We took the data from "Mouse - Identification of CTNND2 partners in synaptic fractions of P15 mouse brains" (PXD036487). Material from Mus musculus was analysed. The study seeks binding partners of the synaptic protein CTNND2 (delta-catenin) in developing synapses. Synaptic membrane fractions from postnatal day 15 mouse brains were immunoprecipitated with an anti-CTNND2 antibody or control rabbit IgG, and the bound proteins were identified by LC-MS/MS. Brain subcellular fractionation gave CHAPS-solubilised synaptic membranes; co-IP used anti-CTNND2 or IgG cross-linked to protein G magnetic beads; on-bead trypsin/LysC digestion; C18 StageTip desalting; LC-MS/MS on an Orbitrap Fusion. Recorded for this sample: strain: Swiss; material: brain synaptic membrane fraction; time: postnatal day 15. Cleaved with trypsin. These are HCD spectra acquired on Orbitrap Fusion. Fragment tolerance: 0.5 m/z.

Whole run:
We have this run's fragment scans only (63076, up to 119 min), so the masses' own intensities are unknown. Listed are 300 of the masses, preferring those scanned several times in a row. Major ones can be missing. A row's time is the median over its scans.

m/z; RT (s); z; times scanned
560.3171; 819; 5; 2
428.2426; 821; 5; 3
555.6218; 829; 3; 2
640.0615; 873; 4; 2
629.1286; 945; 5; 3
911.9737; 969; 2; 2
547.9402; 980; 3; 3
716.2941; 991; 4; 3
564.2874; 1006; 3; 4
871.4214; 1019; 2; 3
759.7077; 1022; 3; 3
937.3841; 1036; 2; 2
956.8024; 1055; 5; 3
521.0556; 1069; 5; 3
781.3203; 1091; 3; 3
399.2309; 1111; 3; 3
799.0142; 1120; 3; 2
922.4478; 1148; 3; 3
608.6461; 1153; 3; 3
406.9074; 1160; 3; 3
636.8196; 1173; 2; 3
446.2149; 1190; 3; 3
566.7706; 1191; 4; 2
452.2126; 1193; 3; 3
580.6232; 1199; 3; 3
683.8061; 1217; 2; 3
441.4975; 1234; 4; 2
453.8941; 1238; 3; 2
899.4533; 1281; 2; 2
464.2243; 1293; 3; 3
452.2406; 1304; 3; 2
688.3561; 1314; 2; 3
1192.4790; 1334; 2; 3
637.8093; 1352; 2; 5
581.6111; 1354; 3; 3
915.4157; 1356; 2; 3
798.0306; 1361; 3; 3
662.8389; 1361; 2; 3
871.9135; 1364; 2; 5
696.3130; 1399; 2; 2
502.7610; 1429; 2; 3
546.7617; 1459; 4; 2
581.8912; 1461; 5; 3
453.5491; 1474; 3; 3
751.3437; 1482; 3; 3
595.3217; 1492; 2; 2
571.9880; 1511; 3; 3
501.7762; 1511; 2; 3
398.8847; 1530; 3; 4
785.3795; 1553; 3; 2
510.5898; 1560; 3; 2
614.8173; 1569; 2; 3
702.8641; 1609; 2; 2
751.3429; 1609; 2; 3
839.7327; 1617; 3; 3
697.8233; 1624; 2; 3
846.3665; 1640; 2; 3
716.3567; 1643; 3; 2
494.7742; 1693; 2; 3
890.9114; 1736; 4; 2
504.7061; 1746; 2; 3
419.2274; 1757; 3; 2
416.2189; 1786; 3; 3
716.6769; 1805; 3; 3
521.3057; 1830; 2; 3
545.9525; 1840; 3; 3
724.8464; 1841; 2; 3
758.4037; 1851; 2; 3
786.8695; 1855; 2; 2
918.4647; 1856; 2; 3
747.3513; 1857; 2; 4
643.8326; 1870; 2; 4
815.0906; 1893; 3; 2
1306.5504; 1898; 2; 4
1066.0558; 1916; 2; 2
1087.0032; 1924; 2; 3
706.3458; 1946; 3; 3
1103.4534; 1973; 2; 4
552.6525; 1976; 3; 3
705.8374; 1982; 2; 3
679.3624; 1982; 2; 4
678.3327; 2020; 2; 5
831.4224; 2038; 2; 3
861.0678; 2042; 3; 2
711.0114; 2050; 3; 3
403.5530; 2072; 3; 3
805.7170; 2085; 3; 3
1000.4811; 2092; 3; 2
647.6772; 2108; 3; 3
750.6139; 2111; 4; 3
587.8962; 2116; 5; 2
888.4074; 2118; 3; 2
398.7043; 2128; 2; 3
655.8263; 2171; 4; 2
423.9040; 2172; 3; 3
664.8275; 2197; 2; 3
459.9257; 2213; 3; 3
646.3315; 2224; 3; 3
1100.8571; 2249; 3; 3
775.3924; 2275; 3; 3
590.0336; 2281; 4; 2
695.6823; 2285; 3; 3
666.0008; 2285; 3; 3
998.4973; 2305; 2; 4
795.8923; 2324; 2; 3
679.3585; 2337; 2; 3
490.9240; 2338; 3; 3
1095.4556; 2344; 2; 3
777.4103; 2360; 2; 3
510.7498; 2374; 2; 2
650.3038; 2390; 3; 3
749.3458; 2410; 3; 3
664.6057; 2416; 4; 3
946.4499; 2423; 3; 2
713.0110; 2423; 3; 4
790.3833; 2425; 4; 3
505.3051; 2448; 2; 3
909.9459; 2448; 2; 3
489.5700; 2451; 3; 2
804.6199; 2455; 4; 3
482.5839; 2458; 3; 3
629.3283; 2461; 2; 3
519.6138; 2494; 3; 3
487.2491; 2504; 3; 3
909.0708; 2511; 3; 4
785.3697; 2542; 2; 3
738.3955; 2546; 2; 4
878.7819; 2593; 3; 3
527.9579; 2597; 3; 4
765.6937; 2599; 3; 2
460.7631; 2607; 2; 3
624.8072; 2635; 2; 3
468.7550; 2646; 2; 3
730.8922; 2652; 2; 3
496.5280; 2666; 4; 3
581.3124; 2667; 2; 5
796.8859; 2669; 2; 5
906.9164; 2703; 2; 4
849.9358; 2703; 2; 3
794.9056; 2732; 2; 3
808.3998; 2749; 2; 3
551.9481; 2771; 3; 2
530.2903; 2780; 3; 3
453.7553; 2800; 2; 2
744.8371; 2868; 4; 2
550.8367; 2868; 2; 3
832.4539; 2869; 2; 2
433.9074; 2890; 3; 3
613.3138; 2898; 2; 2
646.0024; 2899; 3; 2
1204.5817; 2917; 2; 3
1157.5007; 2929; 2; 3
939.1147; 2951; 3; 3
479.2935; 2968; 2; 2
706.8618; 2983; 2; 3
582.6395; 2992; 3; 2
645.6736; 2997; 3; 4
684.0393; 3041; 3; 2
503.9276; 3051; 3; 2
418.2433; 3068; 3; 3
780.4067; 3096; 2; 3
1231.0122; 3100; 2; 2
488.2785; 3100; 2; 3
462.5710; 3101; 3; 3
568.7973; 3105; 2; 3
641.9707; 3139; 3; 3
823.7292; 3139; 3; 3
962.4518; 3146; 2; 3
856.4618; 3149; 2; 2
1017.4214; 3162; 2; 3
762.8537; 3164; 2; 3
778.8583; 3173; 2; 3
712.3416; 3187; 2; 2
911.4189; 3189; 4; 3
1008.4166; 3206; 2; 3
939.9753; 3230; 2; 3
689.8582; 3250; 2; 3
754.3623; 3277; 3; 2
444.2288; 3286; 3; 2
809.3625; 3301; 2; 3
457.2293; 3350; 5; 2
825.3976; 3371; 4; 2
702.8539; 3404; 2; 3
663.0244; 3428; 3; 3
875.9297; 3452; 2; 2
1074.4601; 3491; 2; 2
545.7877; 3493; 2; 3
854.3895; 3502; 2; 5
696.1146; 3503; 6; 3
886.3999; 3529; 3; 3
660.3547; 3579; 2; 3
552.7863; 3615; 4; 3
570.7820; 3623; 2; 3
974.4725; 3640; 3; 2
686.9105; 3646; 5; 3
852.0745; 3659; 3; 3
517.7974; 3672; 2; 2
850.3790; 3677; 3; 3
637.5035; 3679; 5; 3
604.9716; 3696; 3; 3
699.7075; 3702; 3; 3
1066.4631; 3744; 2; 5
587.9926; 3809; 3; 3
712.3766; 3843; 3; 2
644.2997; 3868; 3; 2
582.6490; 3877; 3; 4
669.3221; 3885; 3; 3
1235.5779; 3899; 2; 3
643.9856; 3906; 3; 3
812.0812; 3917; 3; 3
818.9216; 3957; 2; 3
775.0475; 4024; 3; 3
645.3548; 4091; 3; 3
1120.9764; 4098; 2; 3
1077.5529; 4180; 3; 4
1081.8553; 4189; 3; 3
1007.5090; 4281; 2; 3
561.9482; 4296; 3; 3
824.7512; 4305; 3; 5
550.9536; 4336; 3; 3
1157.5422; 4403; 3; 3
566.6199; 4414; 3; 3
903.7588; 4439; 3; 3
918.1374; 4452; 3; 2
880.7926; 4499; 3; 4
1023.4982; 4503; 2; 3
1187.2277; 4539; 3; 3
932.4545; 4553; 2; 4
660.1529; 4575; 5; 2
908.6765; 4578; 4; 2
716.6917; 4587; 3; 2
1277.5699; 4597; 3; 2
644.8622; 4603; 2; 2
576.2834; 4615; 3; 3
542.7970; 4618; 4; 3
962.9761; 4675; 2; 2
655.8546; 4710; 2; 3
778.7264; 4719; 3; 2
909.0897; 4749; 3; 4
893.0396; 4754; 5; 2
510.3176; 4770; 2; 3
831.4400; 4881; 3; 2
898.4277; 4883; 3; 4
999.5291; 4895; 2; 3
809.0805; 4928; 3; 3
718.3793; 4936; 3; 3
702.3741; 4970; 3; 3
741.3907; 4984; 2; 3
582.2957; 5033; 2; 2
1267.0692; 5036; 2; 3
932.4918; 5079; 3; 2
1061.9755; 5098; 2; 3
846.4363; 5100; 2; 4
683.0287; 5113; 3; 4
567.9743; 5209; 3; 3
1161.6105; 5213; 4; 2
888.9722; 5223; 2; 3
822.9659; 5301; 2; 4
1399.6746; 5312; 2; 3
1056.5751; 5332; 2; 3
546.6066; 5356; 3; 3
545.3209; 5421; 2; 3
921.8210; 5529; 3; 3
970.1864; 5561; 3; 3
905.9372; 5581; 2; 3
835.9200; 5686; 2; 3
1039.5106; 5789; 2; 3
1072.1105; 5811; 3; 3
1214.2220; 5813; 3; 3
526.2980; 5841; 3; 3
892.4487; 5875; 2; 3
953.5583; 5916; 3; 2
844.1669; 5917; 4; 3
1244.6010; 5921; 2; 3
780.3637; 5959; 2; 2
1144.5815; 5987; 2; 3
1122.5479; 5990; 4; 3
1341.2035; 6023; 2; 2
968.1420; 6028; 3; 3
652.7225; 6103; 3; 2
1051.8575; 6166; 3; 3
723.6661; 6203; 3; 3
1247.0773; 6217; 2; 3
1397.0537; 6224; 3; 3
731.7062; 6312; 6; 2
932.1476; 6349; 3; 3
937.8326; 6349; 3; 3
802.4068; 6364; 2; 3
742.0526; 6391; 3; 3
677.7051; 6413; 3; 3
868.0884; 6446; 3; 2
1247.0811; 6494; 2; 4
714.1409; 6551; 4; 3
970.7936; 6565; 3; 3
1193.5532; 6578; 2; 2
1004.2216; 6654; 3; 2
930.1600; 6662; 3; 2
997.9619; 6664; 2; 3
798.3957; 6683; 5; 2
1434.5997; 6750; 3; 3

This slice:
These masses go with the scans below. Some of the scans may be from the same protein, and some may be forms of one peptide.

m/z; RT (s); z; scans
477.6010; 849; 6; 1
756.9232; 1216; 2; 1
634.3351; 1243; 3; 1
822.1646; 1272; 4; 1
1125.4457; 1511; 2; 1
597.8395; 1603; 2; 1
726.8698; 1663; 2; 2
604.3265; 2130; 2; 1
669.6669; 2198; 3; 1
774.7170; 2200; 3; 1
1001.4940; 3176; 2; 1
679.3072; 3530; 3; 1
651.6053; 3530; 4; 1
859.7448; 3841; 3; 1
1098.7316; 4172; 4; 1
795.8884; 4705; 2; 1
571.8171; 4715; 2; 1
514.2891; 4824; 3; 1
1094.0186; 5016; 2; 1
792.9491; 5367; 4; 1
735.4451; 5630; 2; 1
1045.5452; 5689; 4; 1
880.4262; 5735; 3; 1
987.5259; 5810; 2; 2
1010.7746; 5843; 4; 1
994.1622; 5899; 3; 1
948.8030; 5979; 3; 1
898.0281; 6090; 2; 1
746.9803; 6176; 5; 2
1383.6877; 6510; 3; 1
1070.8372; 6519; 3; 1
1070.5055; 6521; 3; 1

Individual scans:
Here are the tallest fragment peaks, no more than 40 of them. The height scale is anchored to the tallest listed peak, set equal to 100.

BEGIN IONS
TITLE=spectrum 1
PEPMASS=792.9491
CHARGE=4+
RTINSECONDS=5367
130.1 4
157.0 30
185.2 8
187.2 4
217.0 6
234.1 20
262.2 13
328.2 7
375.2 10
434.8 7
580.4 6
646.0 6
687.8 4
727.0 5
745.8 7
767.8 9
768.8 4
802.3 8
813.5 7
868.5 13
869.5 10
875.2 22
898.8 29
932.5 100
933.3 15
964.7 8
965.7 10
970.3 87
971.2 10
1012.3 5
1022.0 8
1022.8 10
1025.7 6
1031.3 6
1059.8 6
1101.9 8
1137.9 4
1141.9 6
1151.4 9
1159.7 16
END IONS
Call: NFLTAAIRPHGIFGPRDPQLVPILIDAAR [90%]
Fragment annotation: 157.0 [y1-H2O], 234.1 [a2], 262.2 [b2], 375.2 [b3], 434.8 [y8++], 767.8 [b21+++], 813.5 [y22+++], 868.5 [y8], 875.2 [b16++ or y24+++], 898.8 [y25+++], 932.5 [b17++ or y26+++], 970.3 [y27+++], 1101.9 [b20++], 1141.9 [y21++], 1151.4 [b21++]

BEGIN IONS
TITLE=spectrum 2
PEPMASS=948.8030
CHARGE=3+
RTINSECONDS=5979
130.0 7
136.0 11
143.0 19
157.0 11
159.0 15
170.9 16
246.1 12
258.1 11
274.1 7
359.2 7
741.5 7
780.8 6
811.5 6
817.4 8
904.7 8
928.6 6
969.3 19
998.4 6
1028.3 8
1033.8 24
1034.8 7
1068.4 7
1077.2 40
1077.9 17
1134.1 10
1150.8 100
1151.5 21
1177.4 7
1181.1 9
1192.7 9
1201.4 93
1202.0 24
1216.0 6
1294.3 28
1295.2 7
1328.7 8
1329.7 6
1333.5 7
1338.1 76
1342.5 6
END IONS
Call: AVSWTFSEENVIREFNLNELYQR [90%]
Fragment annotation: 136.0 [Imm-Y], 143.0 [a2], 157.0 [y1-H2O], 159.0 [Imm-W], 170.9 [b2], 258.1 [b3], 741.5 [y11++], 904.7 [y14++], 969.3 [y15++], 1033.8 [y16++], 1077.2 [y17++], 1150.8 [y18++], 1151.5 [b10], 1181.1 [b20-H2O++], 1201.4 [y19++], 1294.3 [y20++], 1328.7 [y21-H2O++], 1338.1 [y21++]

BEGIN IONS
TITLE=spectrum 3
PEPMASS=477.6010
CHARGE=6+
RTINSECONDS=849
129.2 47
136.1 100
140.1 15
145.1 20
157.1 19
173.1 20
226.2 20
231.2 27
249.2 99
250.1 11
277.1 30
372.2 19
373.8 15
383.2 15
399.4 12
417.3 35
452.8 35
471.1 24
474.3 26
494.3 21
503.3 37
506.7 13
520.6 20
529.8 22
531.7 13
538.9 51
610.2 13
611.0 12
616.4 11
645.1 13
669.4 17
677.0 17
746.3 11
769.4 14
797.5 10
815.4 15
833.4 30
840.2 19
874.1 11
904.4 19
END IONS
Call: none found

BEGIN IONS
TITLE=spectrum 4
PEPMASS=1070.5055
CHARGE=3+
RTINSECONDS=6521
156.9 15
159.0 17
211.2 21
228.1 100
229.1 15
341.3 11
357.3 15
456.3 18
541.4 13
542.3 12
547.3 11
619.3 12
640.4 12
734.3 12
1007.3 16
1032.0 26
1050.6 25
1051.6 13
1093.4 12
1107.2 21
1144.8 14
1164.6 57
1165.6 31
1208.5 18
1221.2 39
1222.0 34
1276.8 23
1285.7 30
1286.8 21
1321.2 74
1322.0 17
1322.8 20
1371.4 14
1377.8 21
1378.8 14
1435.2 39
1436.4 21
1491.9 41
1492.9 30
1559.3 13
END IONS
Call: VQLDLAEIDLSQGAAQWYDLMDDRDKGGS [99%]
Fragment annotation: 159.0 [Imm-W], 211.2 [b2-NH3], 228.1 [b2], 341.3 [b3], 456.3 [b4], 541.4 [a5], 547.3 [y10++], 619.3 [y6], 640.4 [b6], 734.3 [y7], 1007.3 [y18++], 1050.6 [y19++], 1093.4 [y10], 1107.2 [y20++], 1164.6 [y21++], 1208.5 [y11], 1221.2 [y22++], 1276.8 [y23-H2O++], 1285.7 [y23++], 1321.2 [y24++], 1371.4 [y12], 1377.8 [y25++], 1435.2 [y26++], 1491.9 [y27++]

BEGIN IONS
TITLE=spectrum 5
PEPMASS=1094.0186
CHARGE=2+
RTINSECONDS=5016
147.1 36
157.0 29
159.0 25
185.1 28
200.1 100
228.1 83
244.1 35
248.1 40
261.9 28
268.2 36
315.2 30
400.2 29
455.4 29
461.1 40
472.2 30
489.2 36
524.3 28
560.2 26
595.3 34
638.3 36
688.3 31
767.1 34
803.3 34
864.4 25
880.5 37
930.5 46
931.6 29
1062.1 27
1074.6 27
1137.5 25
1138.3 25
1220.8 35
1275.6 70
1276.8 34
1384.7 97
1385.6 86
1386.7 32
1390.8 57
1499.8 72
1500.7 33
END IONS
Call: NISCAAQDPEDLSTFAYITK [99%]
Fragment annotation: 147.1 [y1], 200.1 [a2], 228.1 [b2], 248.1 [y2], 315.2 [b3], 400.2 [b4-H2O], 472.2 [b5-NH3], 489.2 [b5], 524.3 [y4], 560.2 [b6], 595.3 [y5], 688.3 [b7], 803.3 [b8], 930.5 [y8], 931.6 [y8 isotope], 1384.7 [y12], 1385.6 [y12 isotope], 1499.8 [y13], 1500.7 [y13 isotope]

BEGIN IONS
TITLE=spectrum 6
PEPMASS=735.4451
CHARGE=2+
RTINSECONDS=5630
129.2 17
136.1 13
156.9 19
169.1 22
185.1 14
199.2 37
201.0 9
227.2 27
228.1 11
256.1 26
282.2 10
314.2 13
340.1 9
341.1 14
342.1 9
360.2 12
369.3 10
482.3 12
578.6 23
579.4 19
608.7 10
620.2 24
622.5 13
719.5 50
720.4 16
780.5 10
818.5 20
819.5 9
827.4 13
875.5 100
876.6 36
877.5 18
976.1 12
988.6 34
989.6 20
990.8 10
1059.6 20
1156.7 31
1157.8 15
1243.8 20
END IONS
Call: LLSPALGVVFLNAR [99%]
Fragment annotation: 199.2 [a2], 227.2 [b2], 314.2 [b3], 360.2 [y3], 482.3 [b5], 622.5 [y12++], 719.5 [y6], 720.4 [y6 isotope], 818.5 [y7], 819.5 [y7 isotope], 875.5 [y8], 876.6 [y8 isotope], 988.6 [y9], 989.6 [y9 isotope], 1059.6 [y10], 1156.7 [y11], 1157.8 [y11 isotope], 1243.8 [y12]

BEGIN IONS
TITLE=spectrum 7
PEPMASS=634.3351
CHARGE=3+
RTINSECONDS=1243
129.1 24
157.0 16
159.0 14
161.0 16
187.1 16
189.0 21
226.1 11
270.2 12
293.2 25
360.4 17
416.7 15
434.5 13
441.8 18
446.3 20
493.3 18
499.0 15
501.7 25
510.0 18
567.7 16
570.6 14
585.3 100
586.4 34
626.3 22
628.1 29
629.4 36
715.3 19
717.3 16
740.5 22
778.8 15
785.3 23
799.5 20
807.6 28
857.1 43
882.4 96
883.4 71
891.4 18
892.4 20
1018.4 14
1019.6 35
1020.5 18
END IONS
Call: TSVYR[+28.0313]QQQPTVPQGQR [85%]
Fragment annotation: 157.0 [y1-H2O], 161.0 [a2], 189.0 [b2], 270.2 [b3-H2O], 293.2 [y5++], 441.8 [y8++], 446.3 [b7++], 501.7 [b8-NH3++ or b8-H2O++], 585.3 [y5], 586.4 [y5 isotope], 785.3 [y7], 807.6 [y13++], 857.1 [y14++], 882.4 [y8], 891.4 [b7], 1019.6 [b8], 1020.5 [b8 isotope]

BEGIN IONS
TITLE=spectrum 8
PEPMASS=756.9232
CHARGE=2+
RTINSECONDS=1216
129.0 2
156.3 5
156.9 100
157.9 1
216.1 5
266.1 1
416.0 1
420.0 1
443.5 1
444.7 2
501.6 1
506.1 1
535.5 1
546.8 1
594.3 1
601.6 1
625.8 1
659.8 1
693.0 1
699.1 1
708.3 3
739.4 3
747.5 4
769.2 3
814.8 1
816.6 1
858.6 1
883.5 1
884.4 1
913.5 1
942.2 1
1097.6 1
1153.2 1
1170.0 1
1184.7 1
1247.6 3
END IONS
Call: SQLSTINPAGKPTAK [90%]
Fragment annotation: 216.1 [b2], 769.2 [y8]

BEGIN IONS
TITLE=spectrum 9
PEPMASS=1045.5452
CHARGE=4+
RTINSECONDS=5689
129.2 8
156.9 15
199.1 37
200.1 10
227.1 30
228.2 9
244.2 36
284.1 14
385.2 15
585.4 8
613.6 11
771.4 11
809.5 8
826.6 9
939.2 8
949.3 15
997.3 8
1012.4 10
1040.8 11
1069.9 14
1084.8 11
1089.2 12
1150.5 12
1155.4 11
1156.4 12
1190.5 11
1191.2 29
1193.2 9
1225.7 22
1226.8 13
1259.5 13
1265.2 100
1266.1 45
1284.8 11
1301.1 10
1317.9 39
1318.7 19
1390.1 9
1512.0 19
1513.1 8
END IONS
Call: LLGTPTEEQWPAMTKLPDYKPYPMYPATTSLVNVVPK selected as M+3 [65%]; LLGTPTEEQWPAMTKLPDYKPYPMYPATTSLVN[+0.9840]VVPK selected as M+2 [25%]
Deamidation and a 13C precursor both add about 1 Da.
Fragment annotation, taking the likeliest candidate: 199.1 [a2], 227.1 [b2], 244.2 [y2], 284.1 [b3], 385.2 [b4], 613.6 [y12++], 939.2 [y17++], 1069.9 [y28+++], 1084.8 [y19++], 1150.5 [b20++], 1155.4 [b10], 1225.7 [y12], 1226.8 [y12 isotope]

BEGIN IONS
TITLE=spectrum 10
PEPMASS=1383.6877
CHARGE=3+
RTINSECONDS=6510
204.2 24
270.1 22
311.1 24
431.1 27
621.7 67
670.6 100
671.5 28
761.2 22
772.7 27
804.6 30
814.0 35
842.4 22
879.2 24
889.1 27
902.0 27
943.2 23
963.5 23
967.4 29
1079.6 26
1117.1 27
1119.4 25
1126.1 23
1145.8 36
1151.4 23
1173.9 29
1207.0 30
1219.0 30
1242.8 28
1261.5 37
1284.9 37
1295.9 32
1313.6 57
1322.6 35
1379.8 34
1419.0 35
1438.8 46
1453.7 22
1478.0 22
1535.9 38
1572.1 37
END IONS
Call: unassigned

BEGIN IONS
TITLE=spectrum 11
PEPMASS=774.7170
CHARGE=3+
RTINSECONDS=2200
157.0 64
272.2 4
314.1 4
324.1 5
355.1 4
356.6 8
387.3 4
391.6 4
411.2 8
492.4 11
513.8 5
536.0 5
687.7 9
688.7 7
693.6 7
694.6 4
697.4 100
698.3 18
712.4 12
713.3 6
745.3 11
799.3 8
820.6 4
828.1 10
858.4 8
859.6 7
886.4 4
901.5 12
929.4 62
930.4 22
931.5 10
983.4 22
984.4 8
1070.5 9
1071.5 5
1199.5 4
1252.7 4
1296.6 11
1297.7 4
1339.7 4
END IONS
Call: ELSRSGDLAPPESPSSPGQASPR [99%]
Fragment annotation: 157.0 [y1-H2O], 272.2 [y2], 356.6 [y7++], 492.4 [y10++], 513.8 [b10++], 536.0 [y11++], 697.4 [y14++], 712.4 [y7], 713.3 [y7 isotope], 745.3 [b7], 799.3 [y8], 858.4 [b8], 886.4 [y9], 901.5 [a9], 929.4 [b9], 930.4 [b9 isotope], 983.4 [y10], 984.4 [y10 isotope], 1070.5 [y11], 1071.5 [y11 isotope], 1199.5 [y12], 1252.7 [b12], 1296.6 [y13], 1297.7 [y13 isotope], 1339.7 [b13]

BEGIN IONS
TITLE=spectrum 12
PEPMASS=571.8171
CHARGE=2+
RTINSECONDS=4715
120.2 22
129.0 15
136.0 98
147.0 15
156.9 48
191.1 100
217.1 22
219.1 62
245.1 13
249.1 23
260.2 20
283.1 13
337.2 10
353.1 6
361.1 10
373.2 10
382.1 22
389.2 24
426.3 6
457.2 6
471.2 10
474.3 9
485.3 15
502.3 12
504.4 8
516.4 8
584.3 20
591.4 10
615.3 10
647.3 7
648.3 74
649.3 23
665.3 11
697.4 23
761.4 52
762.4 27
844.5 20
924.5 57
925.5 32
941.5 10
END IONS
Call: AFYLGSMLIK [99%]
Fragment annotation: 120.2 [Imm-F], 129.0 [y1-H2O], 136.0 [Imm-Y], 147.0 [y1], 191.1 [a2], 219.1 [b2], 260.2 [y2], 373.2 [y3], 382.1 [b3], 504.4 [y4], 591.4 [y5], 648.3 [y6], 649.3 [y6 isotope], 761.4 [y7], 762.4 [y7 isotope], 924.5 [y8], 925.5 [y8 isotope]

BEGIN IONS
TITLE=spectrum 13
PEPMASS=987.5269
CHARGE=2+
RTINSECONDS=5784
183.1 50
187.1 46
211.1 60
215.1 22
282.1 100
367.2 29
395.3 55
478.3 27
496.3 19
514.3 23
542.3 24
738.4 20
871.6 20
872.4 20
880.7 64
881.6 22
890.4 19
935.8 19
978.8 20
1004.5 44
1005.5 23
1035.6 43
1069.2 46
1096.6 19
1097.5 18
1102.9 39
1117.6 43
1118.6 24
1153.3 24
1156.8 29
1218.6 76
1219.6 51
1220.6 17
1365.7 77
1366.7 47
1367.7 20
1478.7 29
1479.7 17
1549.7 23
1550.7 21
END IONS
Call: TIPLALFTINEEDELQK [99%]
Fragment annotation: 187.1 [a2], 215.1 [b2], 478.3 [b5-H2O], 496.3 [b5], 738.4 [b7-H2O], 871.6 [y15-H2O++], 880.7 [y15++], 890.4 [y7], 978.8 [precursor-H2O++], 1004.5 [y8], 1005.5 [y8 isotope], 1117.6 [y9], 1118.6 [y9 isotope], 1218.6 [y10], 1219.6 [y10 isotope], 1365.7 [y11], 1366.7 [y11 isotope], 1478.7 [y12], 1479.7 [y12 isotope], 1549.7 [y13], 1550.7 [y13 isotope]

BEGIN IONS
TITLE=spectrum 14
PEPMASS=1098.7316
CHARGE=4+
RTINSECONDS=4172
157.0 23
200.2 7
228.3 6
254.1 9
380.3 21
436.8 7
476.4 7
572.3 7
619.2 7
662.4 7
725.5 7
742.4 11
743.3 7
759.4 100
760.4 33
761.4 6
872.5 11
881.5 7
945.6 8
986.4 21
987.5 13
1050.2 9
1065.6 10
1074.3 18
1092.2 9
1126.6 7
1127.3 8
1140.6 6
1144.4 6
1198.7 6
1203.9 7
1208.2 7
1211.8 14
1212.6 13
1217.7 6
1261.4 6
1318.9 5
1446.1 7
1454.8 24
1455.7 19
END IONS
Call: RGEKDETEYEYSGSEEEEEENDSGEPSSILNLPGESTLR selected as M+1 [80%]
Fragment annotation: 157.0 [y1-H2O], 380.3 [y7++], 436.8 [y8++], 476.4 [y4], 619.2 [b10++], 662.4 [y6], 742.4 [y14++ or y7-NH3], 759.4 [y7], 760.4 [y7 isotope], 872.5 [y8], 945.6 [b16++ or b8], 986.4 [y9], 987.5 [y9 isotope], 1065.6 [b18-H2O++], 1074.3 [b18++], 1203.9 [b20++], 1211.8 [b32+++], 1454.8 [b25++]

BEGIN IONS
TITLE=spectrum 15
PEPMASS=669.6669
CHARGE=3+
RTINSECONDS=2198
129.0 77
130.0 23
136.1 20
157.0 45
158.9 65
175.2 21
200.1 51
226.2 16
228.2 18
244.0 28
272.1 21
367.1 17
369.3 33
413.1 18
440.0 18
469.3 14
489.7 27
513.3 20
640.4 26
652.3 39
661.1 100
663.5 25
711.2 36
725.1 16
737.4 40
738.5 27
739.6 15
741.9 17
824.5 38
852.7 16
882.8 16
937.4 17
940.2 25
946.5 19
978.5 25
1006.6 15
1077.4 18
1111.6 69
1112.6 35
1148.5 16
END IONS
Call: KNLDSTTVAVHGEEIYCK [90%]
Fragment annotation: 129.0 [y1-H2O], 136.1 [Imm-Y], 226.2 [b2-NH3], 413.1 [y3], 489.7 [y8++], 513.3 [y14+++], 882.8 [y16++], 940.2 [y17++], 978.5 [y8], 1077.4 [y9], 1148.5 [y10]

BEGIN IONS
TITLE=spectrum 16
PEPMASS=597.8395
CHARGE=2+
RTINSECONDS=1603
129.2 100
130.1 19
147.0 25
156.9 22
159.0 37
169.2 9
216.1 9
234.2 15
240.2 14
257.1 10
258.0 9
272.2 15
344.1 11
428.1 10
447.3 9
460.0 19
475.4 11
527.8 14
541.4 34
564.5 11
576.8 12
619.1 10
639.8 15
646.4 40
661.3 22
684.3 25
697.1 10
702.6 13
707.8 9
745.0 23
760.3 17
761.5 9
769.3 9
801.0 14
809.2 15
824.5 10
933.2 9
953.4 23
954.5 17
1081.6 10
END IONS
Call: IKEYNSLLSK [99%]
Fragment annotation: 129.2 [y1-H2O], 147.0 [y1], 216.1 [y2-H2O], 234.2 [y2], 541.4 [y9++], 661.3 [y6], 824.5 [y7], 953.4 [y8], 954.5 [y8 isotope], 1081.6 [y9]

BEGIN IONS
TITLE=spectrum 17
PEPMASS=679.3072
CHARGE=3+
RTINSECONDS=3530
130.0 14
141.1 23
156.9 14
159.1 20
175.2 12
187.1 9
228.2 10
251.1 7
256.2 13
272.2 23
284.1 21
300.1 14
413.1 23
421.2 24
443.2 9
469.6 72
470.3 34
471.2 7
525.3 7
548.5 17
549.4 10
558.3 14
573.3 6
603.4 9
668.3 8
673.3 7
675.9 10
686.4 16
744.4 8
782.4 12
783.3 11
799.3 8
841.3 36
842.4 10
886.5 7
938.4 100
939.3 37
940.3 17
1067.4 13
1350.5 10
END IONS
Call: LWGSGGQPWEPPADDMHR [99%]
Fragment annotation: 159.1 [Imm-W], 175.2 [y1], 251.1 [b5++], 272.2 [a2], 300.1 [b2], 421.2 [y7++], 443.2 [y3], 469.6 [y8++], 525.3 [y9-H2O++], 558.3 [y4 or b6], 668.3 [b7-H2O], 673.3 [y5], 675.9 [y11++], 686.4 [b7], 744.4 [y6], 841.3 [y7], 842.4 [y7 isotope], 938.4 [y8], 939.3 [y8 isotope], 1067.4 [y9], 1350.5 [y11]

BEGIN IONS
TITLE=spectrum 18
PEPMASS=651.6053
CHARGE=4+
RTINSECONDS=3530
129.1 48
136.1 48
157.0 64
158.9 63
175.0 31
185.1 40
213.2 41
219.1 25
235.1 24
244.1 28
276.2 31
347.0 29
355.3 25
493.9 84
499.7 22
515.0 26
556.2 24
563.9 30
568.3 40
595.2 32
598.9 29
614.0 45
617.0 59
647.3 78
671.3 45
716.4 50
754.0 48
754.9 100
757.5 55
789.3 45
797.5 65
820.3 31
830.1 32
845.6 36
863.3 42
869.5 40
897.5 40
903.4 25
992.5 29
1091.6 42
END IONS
Call: RIVITGDAALDHDQALAQAIREAR [90%]
Fragment annotation: 129.1 [a1], 175.0 [y1], 185.1 [b3++], 493.9 [y13+++], 614.0 [y11++], 617.0 [y17+++], 647.3 [precursor-H2O++++], 671.3 [y12++], 789.3 [b15++], 797.5 [y14++], 845.6 [b16++], 897.5 [b9], 992.5 [b10-H2O]

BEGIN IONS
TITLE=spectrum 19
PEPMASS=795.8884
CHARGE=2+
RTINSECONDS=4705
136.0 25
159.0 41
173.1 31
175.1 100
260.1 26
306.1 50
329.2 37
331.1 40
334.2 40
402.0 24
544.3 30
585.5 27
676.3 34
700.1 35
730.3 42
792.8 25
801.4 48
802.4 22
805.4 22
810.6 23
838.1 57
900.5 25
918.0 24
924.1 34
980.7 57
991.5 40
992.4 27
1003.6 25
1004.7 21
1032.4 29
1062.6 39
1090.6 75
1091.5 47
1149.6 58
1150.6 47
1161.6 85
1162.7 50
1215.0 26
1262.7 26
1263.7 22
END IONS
Call: ASGDVASCVAWLQQR [99%]
Fragment annotation: 175.1 [y1], 331.1 [b4], 402.0 [a5], 544.3 [y4], 730.3 [y5], 801.4 [y6], 802.4 [y6 isotope], 900.5 [y7], 1003.6 [y8], 1090.6 [y9], 1091.5 [y9 isotope], 1161.6 [y10], 1162.7 [y10 isotope]

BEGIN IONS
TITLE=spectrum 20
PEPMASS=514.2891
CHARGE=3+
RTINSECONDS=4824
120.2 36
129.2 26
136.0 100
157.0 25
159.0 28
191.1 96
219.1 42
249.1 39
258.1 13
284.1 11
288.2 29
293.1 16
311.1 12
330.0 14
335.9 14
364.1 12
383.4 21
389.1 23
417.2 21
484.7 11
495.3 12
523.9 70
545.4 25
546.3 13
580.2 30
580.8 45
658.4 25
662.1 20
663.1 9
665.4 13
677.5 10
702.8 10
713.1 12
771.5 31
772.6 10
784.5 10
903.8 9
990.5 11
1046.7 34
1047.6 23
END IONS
Against scan 12, this peptide measures about 398.23 Da heavier. Recurring here: that scan's b2. Moved by the same mass: scan 12's y1 to 545.4 (y4 here), y2 to 658.4 (y5 here), y3 to 771.5 (y6 here), y6 to 1046.7 (y9 here).
Call: AFYLGSMLIKELR [99%]
Fragment annotation: 120.2 [Imm-F], 136.0 [Imm-Y], 191.1 [a2], 219.1 [b2], 258.1 [y6+++], 288.2 [y2], 311.1 [b6-H2O++], 364.1 [b3-H2O], 417.2 [y3], 495.3 [b4 or y8++], 523.9 [y9++], 545.4 [y4], 580.8 [y10++], 658.4 [y5], 662.1 [y11++], 771.5 [y6], 772.6 [y6 isotope], 1046.7 [y9], 1047.6 [y9 isotope]

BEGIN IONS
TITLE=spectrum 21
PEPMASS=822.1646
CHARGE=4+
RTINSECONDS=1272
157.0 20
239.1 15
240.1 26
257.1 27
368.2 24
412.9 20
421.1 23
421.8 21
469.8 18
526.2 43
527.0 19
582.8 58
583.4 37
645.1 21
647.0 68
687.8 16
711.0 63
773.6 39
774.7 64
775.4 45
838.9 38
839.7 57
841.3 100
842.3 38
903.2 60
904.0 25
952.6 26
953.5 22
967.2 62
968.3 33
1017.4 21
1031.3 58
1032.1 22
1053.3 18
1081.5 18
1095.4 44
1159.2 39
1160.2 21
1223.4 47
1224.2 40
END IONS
Call: RRQQQQLLIQQQQQQQQQQPQQNHMS [99%]
Fragment annotation: 157.0 [b2++], 421.1 [y7++], 469.8 [b7++], 526.2 [b8++], 582.8 [b9++], 645.1 [b15+++], 647.0 [b10++], 687.8 [b16+++], 711.0 [b11++], 838.9 [b13++], 841.3 [y7], 842.3 [y7 isotope], 903.2 [b14++], 967.2 [b15++], 1017.4 [b24+++], 1031.3 [b16++], 1095.4 [b17++], 1159.2 [b18++], 1223.4 [b19++]

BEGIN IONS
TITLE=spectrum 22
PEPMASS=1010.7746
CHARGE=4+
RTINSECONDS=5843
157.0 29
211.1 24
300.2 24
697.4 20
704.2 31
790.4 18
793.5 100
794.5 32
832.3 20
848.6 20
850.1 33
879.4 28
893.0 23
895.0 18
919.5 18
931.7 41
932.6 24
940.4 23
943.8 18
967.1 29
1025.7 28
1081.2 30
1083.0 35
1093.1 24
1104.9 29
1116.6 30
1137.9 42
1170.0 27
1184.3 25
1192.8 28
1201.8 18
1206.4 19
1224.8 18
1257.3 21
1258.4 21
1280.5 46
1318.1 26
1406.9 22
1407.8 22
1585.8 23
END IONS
Call: LSSGPSGRPAPLAAGSPVYLDLAYLPGGGAGHLDQNFFLR selected as M+1 [60%]; LSSGPSGR[+0.9840]PAPLAAGSPVYLDLAYLPGGGAGHLDQNFFLR [10%]
Fragment annotation, taking the likeliest candidate: 157.0 [y1-H2O], 704.2 [b16++], 793.5 [y15++], 850.1 [y16++], 931.7 [y17++ or b20-NH3++], 940.4 [b20++], 967.1 [y18++], 1081.2 [y20++], 1137.9 [y21++], 1280.5 [y38+++], 1406.9 [b16], 1407.8 [b16 isotope], 1585.8 [y15]

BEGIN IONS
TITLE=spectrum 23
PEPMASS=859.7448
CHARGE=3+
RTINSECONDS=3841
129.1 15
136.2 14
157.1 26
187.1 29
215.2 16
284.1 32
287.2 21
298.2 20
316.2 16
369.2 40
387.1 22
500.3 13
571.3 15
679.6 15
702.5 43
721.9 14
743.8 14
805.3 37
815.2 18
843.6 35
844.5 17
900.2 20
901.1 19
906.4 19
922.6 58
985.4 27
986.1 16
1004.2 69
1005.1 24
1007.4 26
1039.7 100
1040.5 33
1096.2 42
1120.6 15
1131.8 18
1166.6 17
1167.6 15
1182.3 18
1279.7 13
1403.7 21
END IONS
Call: DVTALAYSQDAYLKGNEAYSGNAR [90%]
Fragment annotation: 136.2 [Imm-Y], 157.1 [y1-H2O], 187.1 [a2], 215.2 [b2], 298.2 [b3-H2O], 316.2 [b3], 369.2 [b4-H2O], 387.1 [b4], 500.3 [b5], 571.3 [b6], 721.9 [y13++], 815.2 [y15++], 922.6 [y17++], 1004.2 [y18++], 1039.7 [y19++], 1096.2 [y20++], 1131.8 [y21++], 1166.6 [y11], 1167.6 [y11 isotope], 1182.3 [y22++], 1279.7 [y12]

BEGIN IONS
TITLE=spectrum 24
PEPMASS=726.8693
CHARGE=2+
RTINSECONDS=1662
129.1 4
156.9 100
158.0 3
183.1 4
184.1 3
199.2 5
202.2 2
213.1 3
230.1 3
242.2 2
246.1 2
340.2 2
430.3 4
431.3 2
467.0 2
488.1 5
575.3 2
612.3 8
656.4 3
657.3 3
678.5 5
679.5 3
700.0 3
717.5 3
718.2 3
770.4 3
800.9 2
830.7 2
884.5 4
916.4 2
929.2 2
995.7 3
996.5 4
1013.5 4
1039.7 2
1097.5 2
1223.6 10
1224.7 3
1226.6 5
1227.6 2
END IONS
Call: QTPIENNPEPSVK [99%]
Fragment annotation: 129.1 [y1-H2O], 202.2 [a2], 213.1 [b2-NH3], 230.1 [b2], 246.1 [y2], 430.3 [y4], 612.3 [y11++], 656.4 [y6], 770.4 [y7], 884.5 [y8], 996.5 [y9-NH3], 1013.5 [y9], 1223.6 [y11], 1224.7 [y11 isotope]

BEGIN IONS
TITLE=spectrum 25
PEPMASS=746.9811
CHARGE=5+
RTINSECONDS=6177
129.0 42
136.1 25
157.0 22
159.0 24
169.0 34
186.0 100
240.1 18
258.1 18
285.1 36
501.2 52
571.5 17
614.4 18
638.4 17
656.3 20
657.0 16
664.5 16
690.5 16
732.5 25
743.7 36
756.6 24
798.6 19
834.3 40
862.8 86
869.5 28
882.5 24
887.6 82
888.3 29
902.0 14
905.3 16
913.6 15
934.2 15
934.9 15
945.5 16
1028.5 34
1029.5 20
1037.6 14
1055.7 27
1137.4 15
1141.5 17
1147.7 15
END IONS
Call: GQVLFDRVCEHLNLLEKDYFGLLFQDHPEQK [90%]
Fragment annotation: 129.0 [y1-H2O], 136.1 [Imm-Y], 169.0 [b2-NH3], 186.0 [b2], 258.1 [y2-NH3], 285.1 [b3], 501.2 [y4], 571.5 [y9++], 638.4 [y5], 656.3 [y11++], 743.7 [precursor-H2O^5], 756.6 [b13++], 869.5 [b15++], 902.0 [b23+++], 905.3 [y22+++], 934.2 [b16++], 1028.5 [y8], 1029.5 [y8 isotope], 1055.7 [b18++], 1137.4 [b19++], 1141.5 [y9], 1147.7 [b10]

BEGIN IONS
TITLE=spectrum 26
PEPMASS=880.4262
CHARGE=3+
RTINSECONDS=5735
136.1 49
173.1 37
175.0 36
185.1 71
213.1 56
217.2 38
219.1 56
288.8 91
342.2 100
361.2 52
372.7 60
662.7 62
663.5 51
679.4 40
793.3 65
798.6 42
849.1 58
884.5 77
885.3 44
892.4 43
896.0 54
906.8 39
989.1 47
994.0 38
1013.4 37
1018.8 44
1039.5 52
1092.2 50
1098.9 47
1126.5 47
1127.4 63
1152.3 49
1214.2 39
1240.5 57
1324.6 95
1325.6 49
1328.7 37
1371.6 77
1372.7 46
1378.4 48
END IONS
Call: VIEMIQNCLASLPDDLPHSEAGMR [90%]
Fragment annotation: 175.0 [y1], 185.1 [a2], 213.1 [b2], 342.2 [b3], 662.7 [y12++], 798.6 [y15++], 884.5 [y8], 885.3 [y8 isotope], 906.8 [y17++], 1039.5 [b19++], 1214.2 [y22++], 1324.6 [y12], 1325.6 [y12 isotope]

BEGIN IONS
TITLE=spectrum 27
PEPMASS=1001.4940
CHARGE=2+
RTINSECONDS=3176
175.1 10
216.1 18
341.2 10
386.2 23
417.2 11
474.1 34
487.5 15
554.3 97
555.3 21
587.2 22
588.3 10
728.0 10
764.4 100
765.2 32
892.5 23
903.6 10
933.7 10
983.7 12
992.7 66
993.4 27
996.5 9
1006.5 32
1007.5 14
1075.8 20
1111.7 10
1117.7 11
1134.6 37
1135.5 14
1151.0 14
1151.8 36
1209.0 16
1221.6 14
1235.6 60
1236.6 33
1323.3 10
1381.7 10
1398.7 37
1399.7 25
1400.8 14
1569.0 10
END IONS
Call: QSSMGLYTQNQPLPAGGPR [99%]
Fragment annotation: 175.1 [y1], 216.1 [b2], 386.2 [y4], 417.2 [b4-NH3], 474.1 [b5-NH3], 554.3 [y6], 555.3 [y6 isotope], 587.2 [b6-NH3], 588.3 [b6-NH3 isotope], 764.4 [y8], 765.2 [y8 isotope], 892.5 [y9], 992.7 [precursor-H2O++], 993.4 [precursor-NH3++], 996.5 [b9], 1006.5 [y10], 1007.5 [y10 isotope], 1134.6 [y11], 1135.5 [y11 isotope], 1221.6 [b11-NH3], 1235.6 [y12], 1236.6 [y12 isotope], 1381.7 [y13-NH3], 1398.7 [y13], 1399.7 [y13 isotope], 1569.0 [y15]

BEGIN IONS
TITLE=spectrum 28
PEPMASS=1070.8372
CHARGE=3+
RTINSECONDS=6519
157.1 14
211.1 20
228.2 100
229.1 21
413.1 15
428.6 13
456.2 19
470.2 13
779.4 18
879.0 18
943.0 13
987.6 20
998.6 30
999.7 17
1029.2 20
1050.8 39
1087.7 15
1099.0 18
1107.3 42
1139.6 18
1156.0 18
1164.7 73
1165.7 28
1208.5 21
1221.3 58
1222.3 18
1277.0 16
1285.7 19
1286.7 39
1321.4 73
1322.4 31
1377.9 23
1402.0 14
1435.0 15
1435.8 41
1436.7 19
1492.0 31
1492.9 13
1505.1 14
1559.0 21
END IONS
Call: VQLDLAEIDLSQGAAQWYDLMDDRDKGGS selected as M+1 [65%]; VQLDLAEIDLSQ[+0.9840]GAAQWYDLMDDRDKGGS [15%]
Fragment annotation, taking the likeliest candidate: 211.1 [b2-NH3], 228.2 [b2], 456.2 [b4], 779.4 [y13++], 879.0 [y15++], 943.0 [y17++], 1050.8 [y19++], 1107.3 [y20++], 1156.0 [y21-NH3++ or y21-H2O++], 1164.7 [y21++], 1208.5 [y11], 1221.3 [y22++], 1285.7 [y23++], 1321.4 [y24++], 1377.9 [y25++], 1435.0 [y26++], 1492.0 [y27++]

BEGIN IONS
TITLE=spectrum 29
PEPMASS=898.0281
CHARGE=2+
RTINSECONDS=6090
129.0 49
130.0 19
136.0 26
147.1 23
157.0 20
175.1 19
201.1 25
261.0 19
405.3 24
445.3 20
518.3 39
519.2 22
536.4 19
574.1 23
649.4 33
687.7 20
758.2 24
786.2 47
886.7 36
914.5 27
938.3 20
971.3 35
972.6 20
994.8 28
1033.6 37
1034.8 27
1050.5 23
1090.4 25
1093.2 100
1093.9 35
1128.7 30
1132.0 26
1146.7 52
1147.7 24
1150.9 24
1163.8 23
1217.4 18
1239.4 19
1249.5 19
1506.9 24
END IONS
Call: [-17.0265]-QLPTLILFQGGKEVIR [90%]
Fragment annotation: 157.0 [y1-H2O], 175.1 [y1], 405.3 [b4-H2O], 518.3 [b5-H2O], 536.4 [b5], 574.1 [y10++], 649.4 [b6], 758.2 [y7], 786.2 [y14++], 886.7 [y8], 1033.6 [y9], 1146.7 [y10], 1147.7 [y10 isotope]

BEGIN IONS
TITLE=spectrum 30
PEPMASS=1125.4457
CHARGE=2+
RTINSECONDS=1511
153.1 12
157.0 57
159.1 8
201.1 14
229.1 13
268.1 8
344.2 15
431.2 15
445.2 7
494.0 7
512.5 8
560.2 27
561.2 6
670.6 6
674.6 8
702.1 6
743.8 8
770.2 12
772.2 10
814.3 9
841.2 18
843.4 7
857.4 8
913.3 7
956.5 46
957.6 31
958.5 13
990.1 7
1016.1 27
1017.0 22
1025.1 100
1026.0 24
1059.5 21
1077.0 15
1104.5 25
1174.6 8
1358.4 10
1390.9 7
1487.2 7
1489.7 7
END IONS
Call: AEPMDTDDNSNCPGQNEQQR selected as M+1 [90%]
Fragment annotation: 157.0 [y1-H2O], 201.1 [b2], 431.2 [y3], 560.2 [y4], 561.2 [y4 isotope], 857.4 [b8-H2O], 956.5 [y8], 957.6 [y8 isotope], 1016.1 [y18-H2O++], 1025.1 [y18++], 1059.5 [y9], 1489.7 [y13]

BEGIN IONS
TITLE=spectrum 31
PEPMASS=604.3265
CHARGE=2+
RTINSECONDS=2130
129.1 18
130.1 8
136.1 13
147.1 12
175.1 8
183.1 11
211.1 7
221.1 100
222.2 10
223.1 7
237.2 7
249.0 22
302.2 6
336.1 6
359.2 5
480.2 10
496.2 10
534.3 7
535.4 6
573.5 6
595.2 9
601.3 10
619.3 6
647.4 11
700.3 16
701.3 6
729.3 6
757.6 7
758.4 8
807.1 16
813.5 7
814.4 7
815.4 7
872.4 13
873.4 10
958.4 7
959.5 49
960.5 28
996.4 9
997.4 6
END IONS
Call: TFSGGYVHVLK [99%]
Fragment annotation: 129.1 [y1-H2O], 136.1 [Imm-Y], 147.1 [y1], 221.1 [a2], 249.0 [b2], 336.1 [b3], 359.2 [y3], 480.2 [y9++], 496.2 [y4], 758.4 [y6], 815.4 [y7], 872.4 [y8], 959.5 [y9], 960.5 [y9 isotope]

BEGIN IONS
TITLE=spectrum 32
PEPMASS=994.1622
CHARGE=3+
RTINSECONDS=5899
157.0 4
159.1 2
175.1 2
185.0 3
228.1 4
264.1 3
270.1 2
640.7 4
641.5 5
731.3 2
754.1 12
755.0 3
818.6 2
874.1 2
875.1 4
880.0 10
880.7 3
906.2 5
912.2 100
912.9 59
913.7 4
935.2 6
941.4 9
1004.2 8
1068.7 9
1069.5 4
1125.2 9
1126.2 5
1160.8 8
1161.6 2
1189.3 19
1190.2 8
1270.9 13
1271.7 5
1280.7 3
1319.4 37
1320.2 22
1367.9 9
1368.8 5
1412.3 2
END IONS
Call: ASSPPYGALEEELEPEPSAFSFLSLRR selected as M+1 [99%]
Fragment annotation: 159.1 [b2], 175.1 [y1], 228.1 [b3-H2O], 640.7 [y11++], 731.3 [b8], 754.1 [y13++], 818.6 [y14++], 875.1 [y15++], 880.0 [y23+++], 912.2 [y24+++], 941.4 [y25+++], 1004.2 [y17++], 1068.7 [y18++], 1125.2 [y19++], 1160.8 [y20++], 1189.3 [y21++], 1270.9 [y22++], 1280.7 [y11], 1319.4 [y23++], 1367.9 [y24++]

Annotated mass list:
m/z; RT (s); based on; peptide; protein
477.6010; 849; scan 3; unknown; -
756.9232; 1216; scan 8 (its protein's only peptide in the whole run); SQLSTINPAGKPTAK; Epb41l4a (rests on one peptide)
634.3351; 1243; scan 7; TSVYR[+28.0313]QQQPTVPQGQR; Med12
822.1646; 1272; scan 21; RRQQQQLLIQQQQQQQQQQPQQNHMS; Lin7a
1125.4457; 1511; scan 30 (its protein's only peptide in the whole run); AEPMDTDDNSNCPGQNEQQR selected as M+1; Med7 (rests on one peptide)
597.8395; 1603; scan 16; IKEYNSLLSK; Arhgap21
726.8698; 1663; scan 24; QTPIENNPEPSVK; Anks1b
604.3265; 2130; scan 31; TFSGGYVHVLK; Spata2l
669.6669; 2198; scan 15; KNLDSTTVAVHGEEIYCK; Csrp1
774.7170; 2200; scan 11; ELSRSGDLAPPESPSSPGQASPR; Spata2l
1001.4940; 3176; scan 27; QSSMGLYTQNQPLPAGGPR; Med12
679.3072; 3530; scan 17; LWGSGGQPWEPPADDMHR; Spata2l
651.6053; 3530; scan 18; RIVITGDAALDHDQALAQAIREAR; Epb41l2
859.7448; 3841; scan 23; DVTALAYSQDAYLKGNEAYSGNAR; a variant or close relative of Arhgap21
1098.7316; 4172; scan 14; RGEKDETEYEYSGSEEEEEENDSGEPSSILNLPGESTLR selected as M+1 (uncertain); Tnik, if the peptide is right
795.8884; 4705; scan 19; ASGDVASCVAWLQQR; Spata2l
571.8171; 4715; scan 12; AFYLGSMLIK; Anks1b
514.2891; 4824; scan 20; AFYLGSMLIKELR; Anks1b
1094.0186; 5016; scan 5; NISCAAQDPEDLSTFAYITK; Anks1b
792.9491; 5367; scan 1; NFLTAAIRPHGIFGPRDPQLVPILIDAAR; Nsdhl
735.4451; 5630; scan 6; LLSPALGVVFLNAR; Map1s
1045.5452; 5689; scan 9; LLGTPTEEQWPAMTKLPDYKPYPMYPATTSLVNVVPK selected as M+3 (uncertain); Cdk5
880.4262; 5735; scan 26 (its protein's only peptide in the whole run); VIEMIQNCLASLPDDLPHSEAGMR; Med7 (rests on one peptide)
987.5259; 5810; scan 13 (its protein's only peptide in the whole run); TIPLALFTINEEDELQK; Map7 (rests on one peptide)
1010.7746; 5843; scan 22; LSSGPSGRPAPLAAGSPVYLDLAYLPGGGAGHLDQNFFLR selected as M+1 (uncertain); Map1s, if the peptide is right
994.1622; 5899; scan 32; ASSPPYGALEEELEPEPSAFSFLSLRR selected as M+1; Spata2l
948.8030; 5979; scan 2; AVSWTFSEENVIREFNLNELYQR; Tmx2
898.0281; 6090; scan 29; [-17.0265]-QLPTLILFQGGKEVIR; Tmx2
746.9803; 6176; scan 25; GQVLFDRVCEHLNLLEKDYFGLLFQDHPEQK; Epb41l2
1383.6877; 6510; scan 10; unknown; -
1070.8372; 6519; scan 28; VQLDLAEIDLSQGAAQWYDLMDDRDKGGS selected as M+1 (uncertain); Esyt1, if the peptide is right
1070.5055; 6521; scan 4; VQLDLAEIDLSQGAAQWYDLMDDRDKGGS; Esyt1

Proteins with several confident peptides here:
- Scans 2 and 29: 2 peptides of Thioredoxin-related transmembrane protein 2 (Tmx2, Q9D710). These scans cover residues 216-231 and 241-263 of its 295 residues.
- Scans 5, 12, 20 and 24: 4 peptides of Ankyrin repeat and sterile alpha motif domain-containing protein 1B (Anks1b, Q8BIZ1). These scans cover residues 650-662, 1063-1075 and 1131-1150 of its 1259 residues.
- Scans 7 and 27: 2 peptides of Mediator of RNA polymerase II transcription subunit 12 (Med12, A2AGH6). These scans cover residues 1838-1856 and 1897-1912 of its 2190 residues.
- Scans 11, 17, 19, 31 and 32: 5 peptides of Spermatogenesis-associated protein 2-like protein (Spata2l, Q8BNN1). These scans cover residues 102-112, 188-202 and 269-336 of its 426 residues.
- Scans 16 and 23: 2 peptides of Rho GTPase-activating protein 21 (Arhgap21, Q6DFV3) or of its close relatives.
- Scans 18 and 25: 2 peptides of Band 4.1-like protein 2 (Epb41l2, O70318). These scans cover residues 233-263 and 940-963 of its 988 residues.
- Scans 26 and 30: 2 peptides of Mediator of RNA polymerase II transcription subunit 7 (Med7, Q9CZB6). These scans cover residues 160-183 and 186-205 of its 233 residues.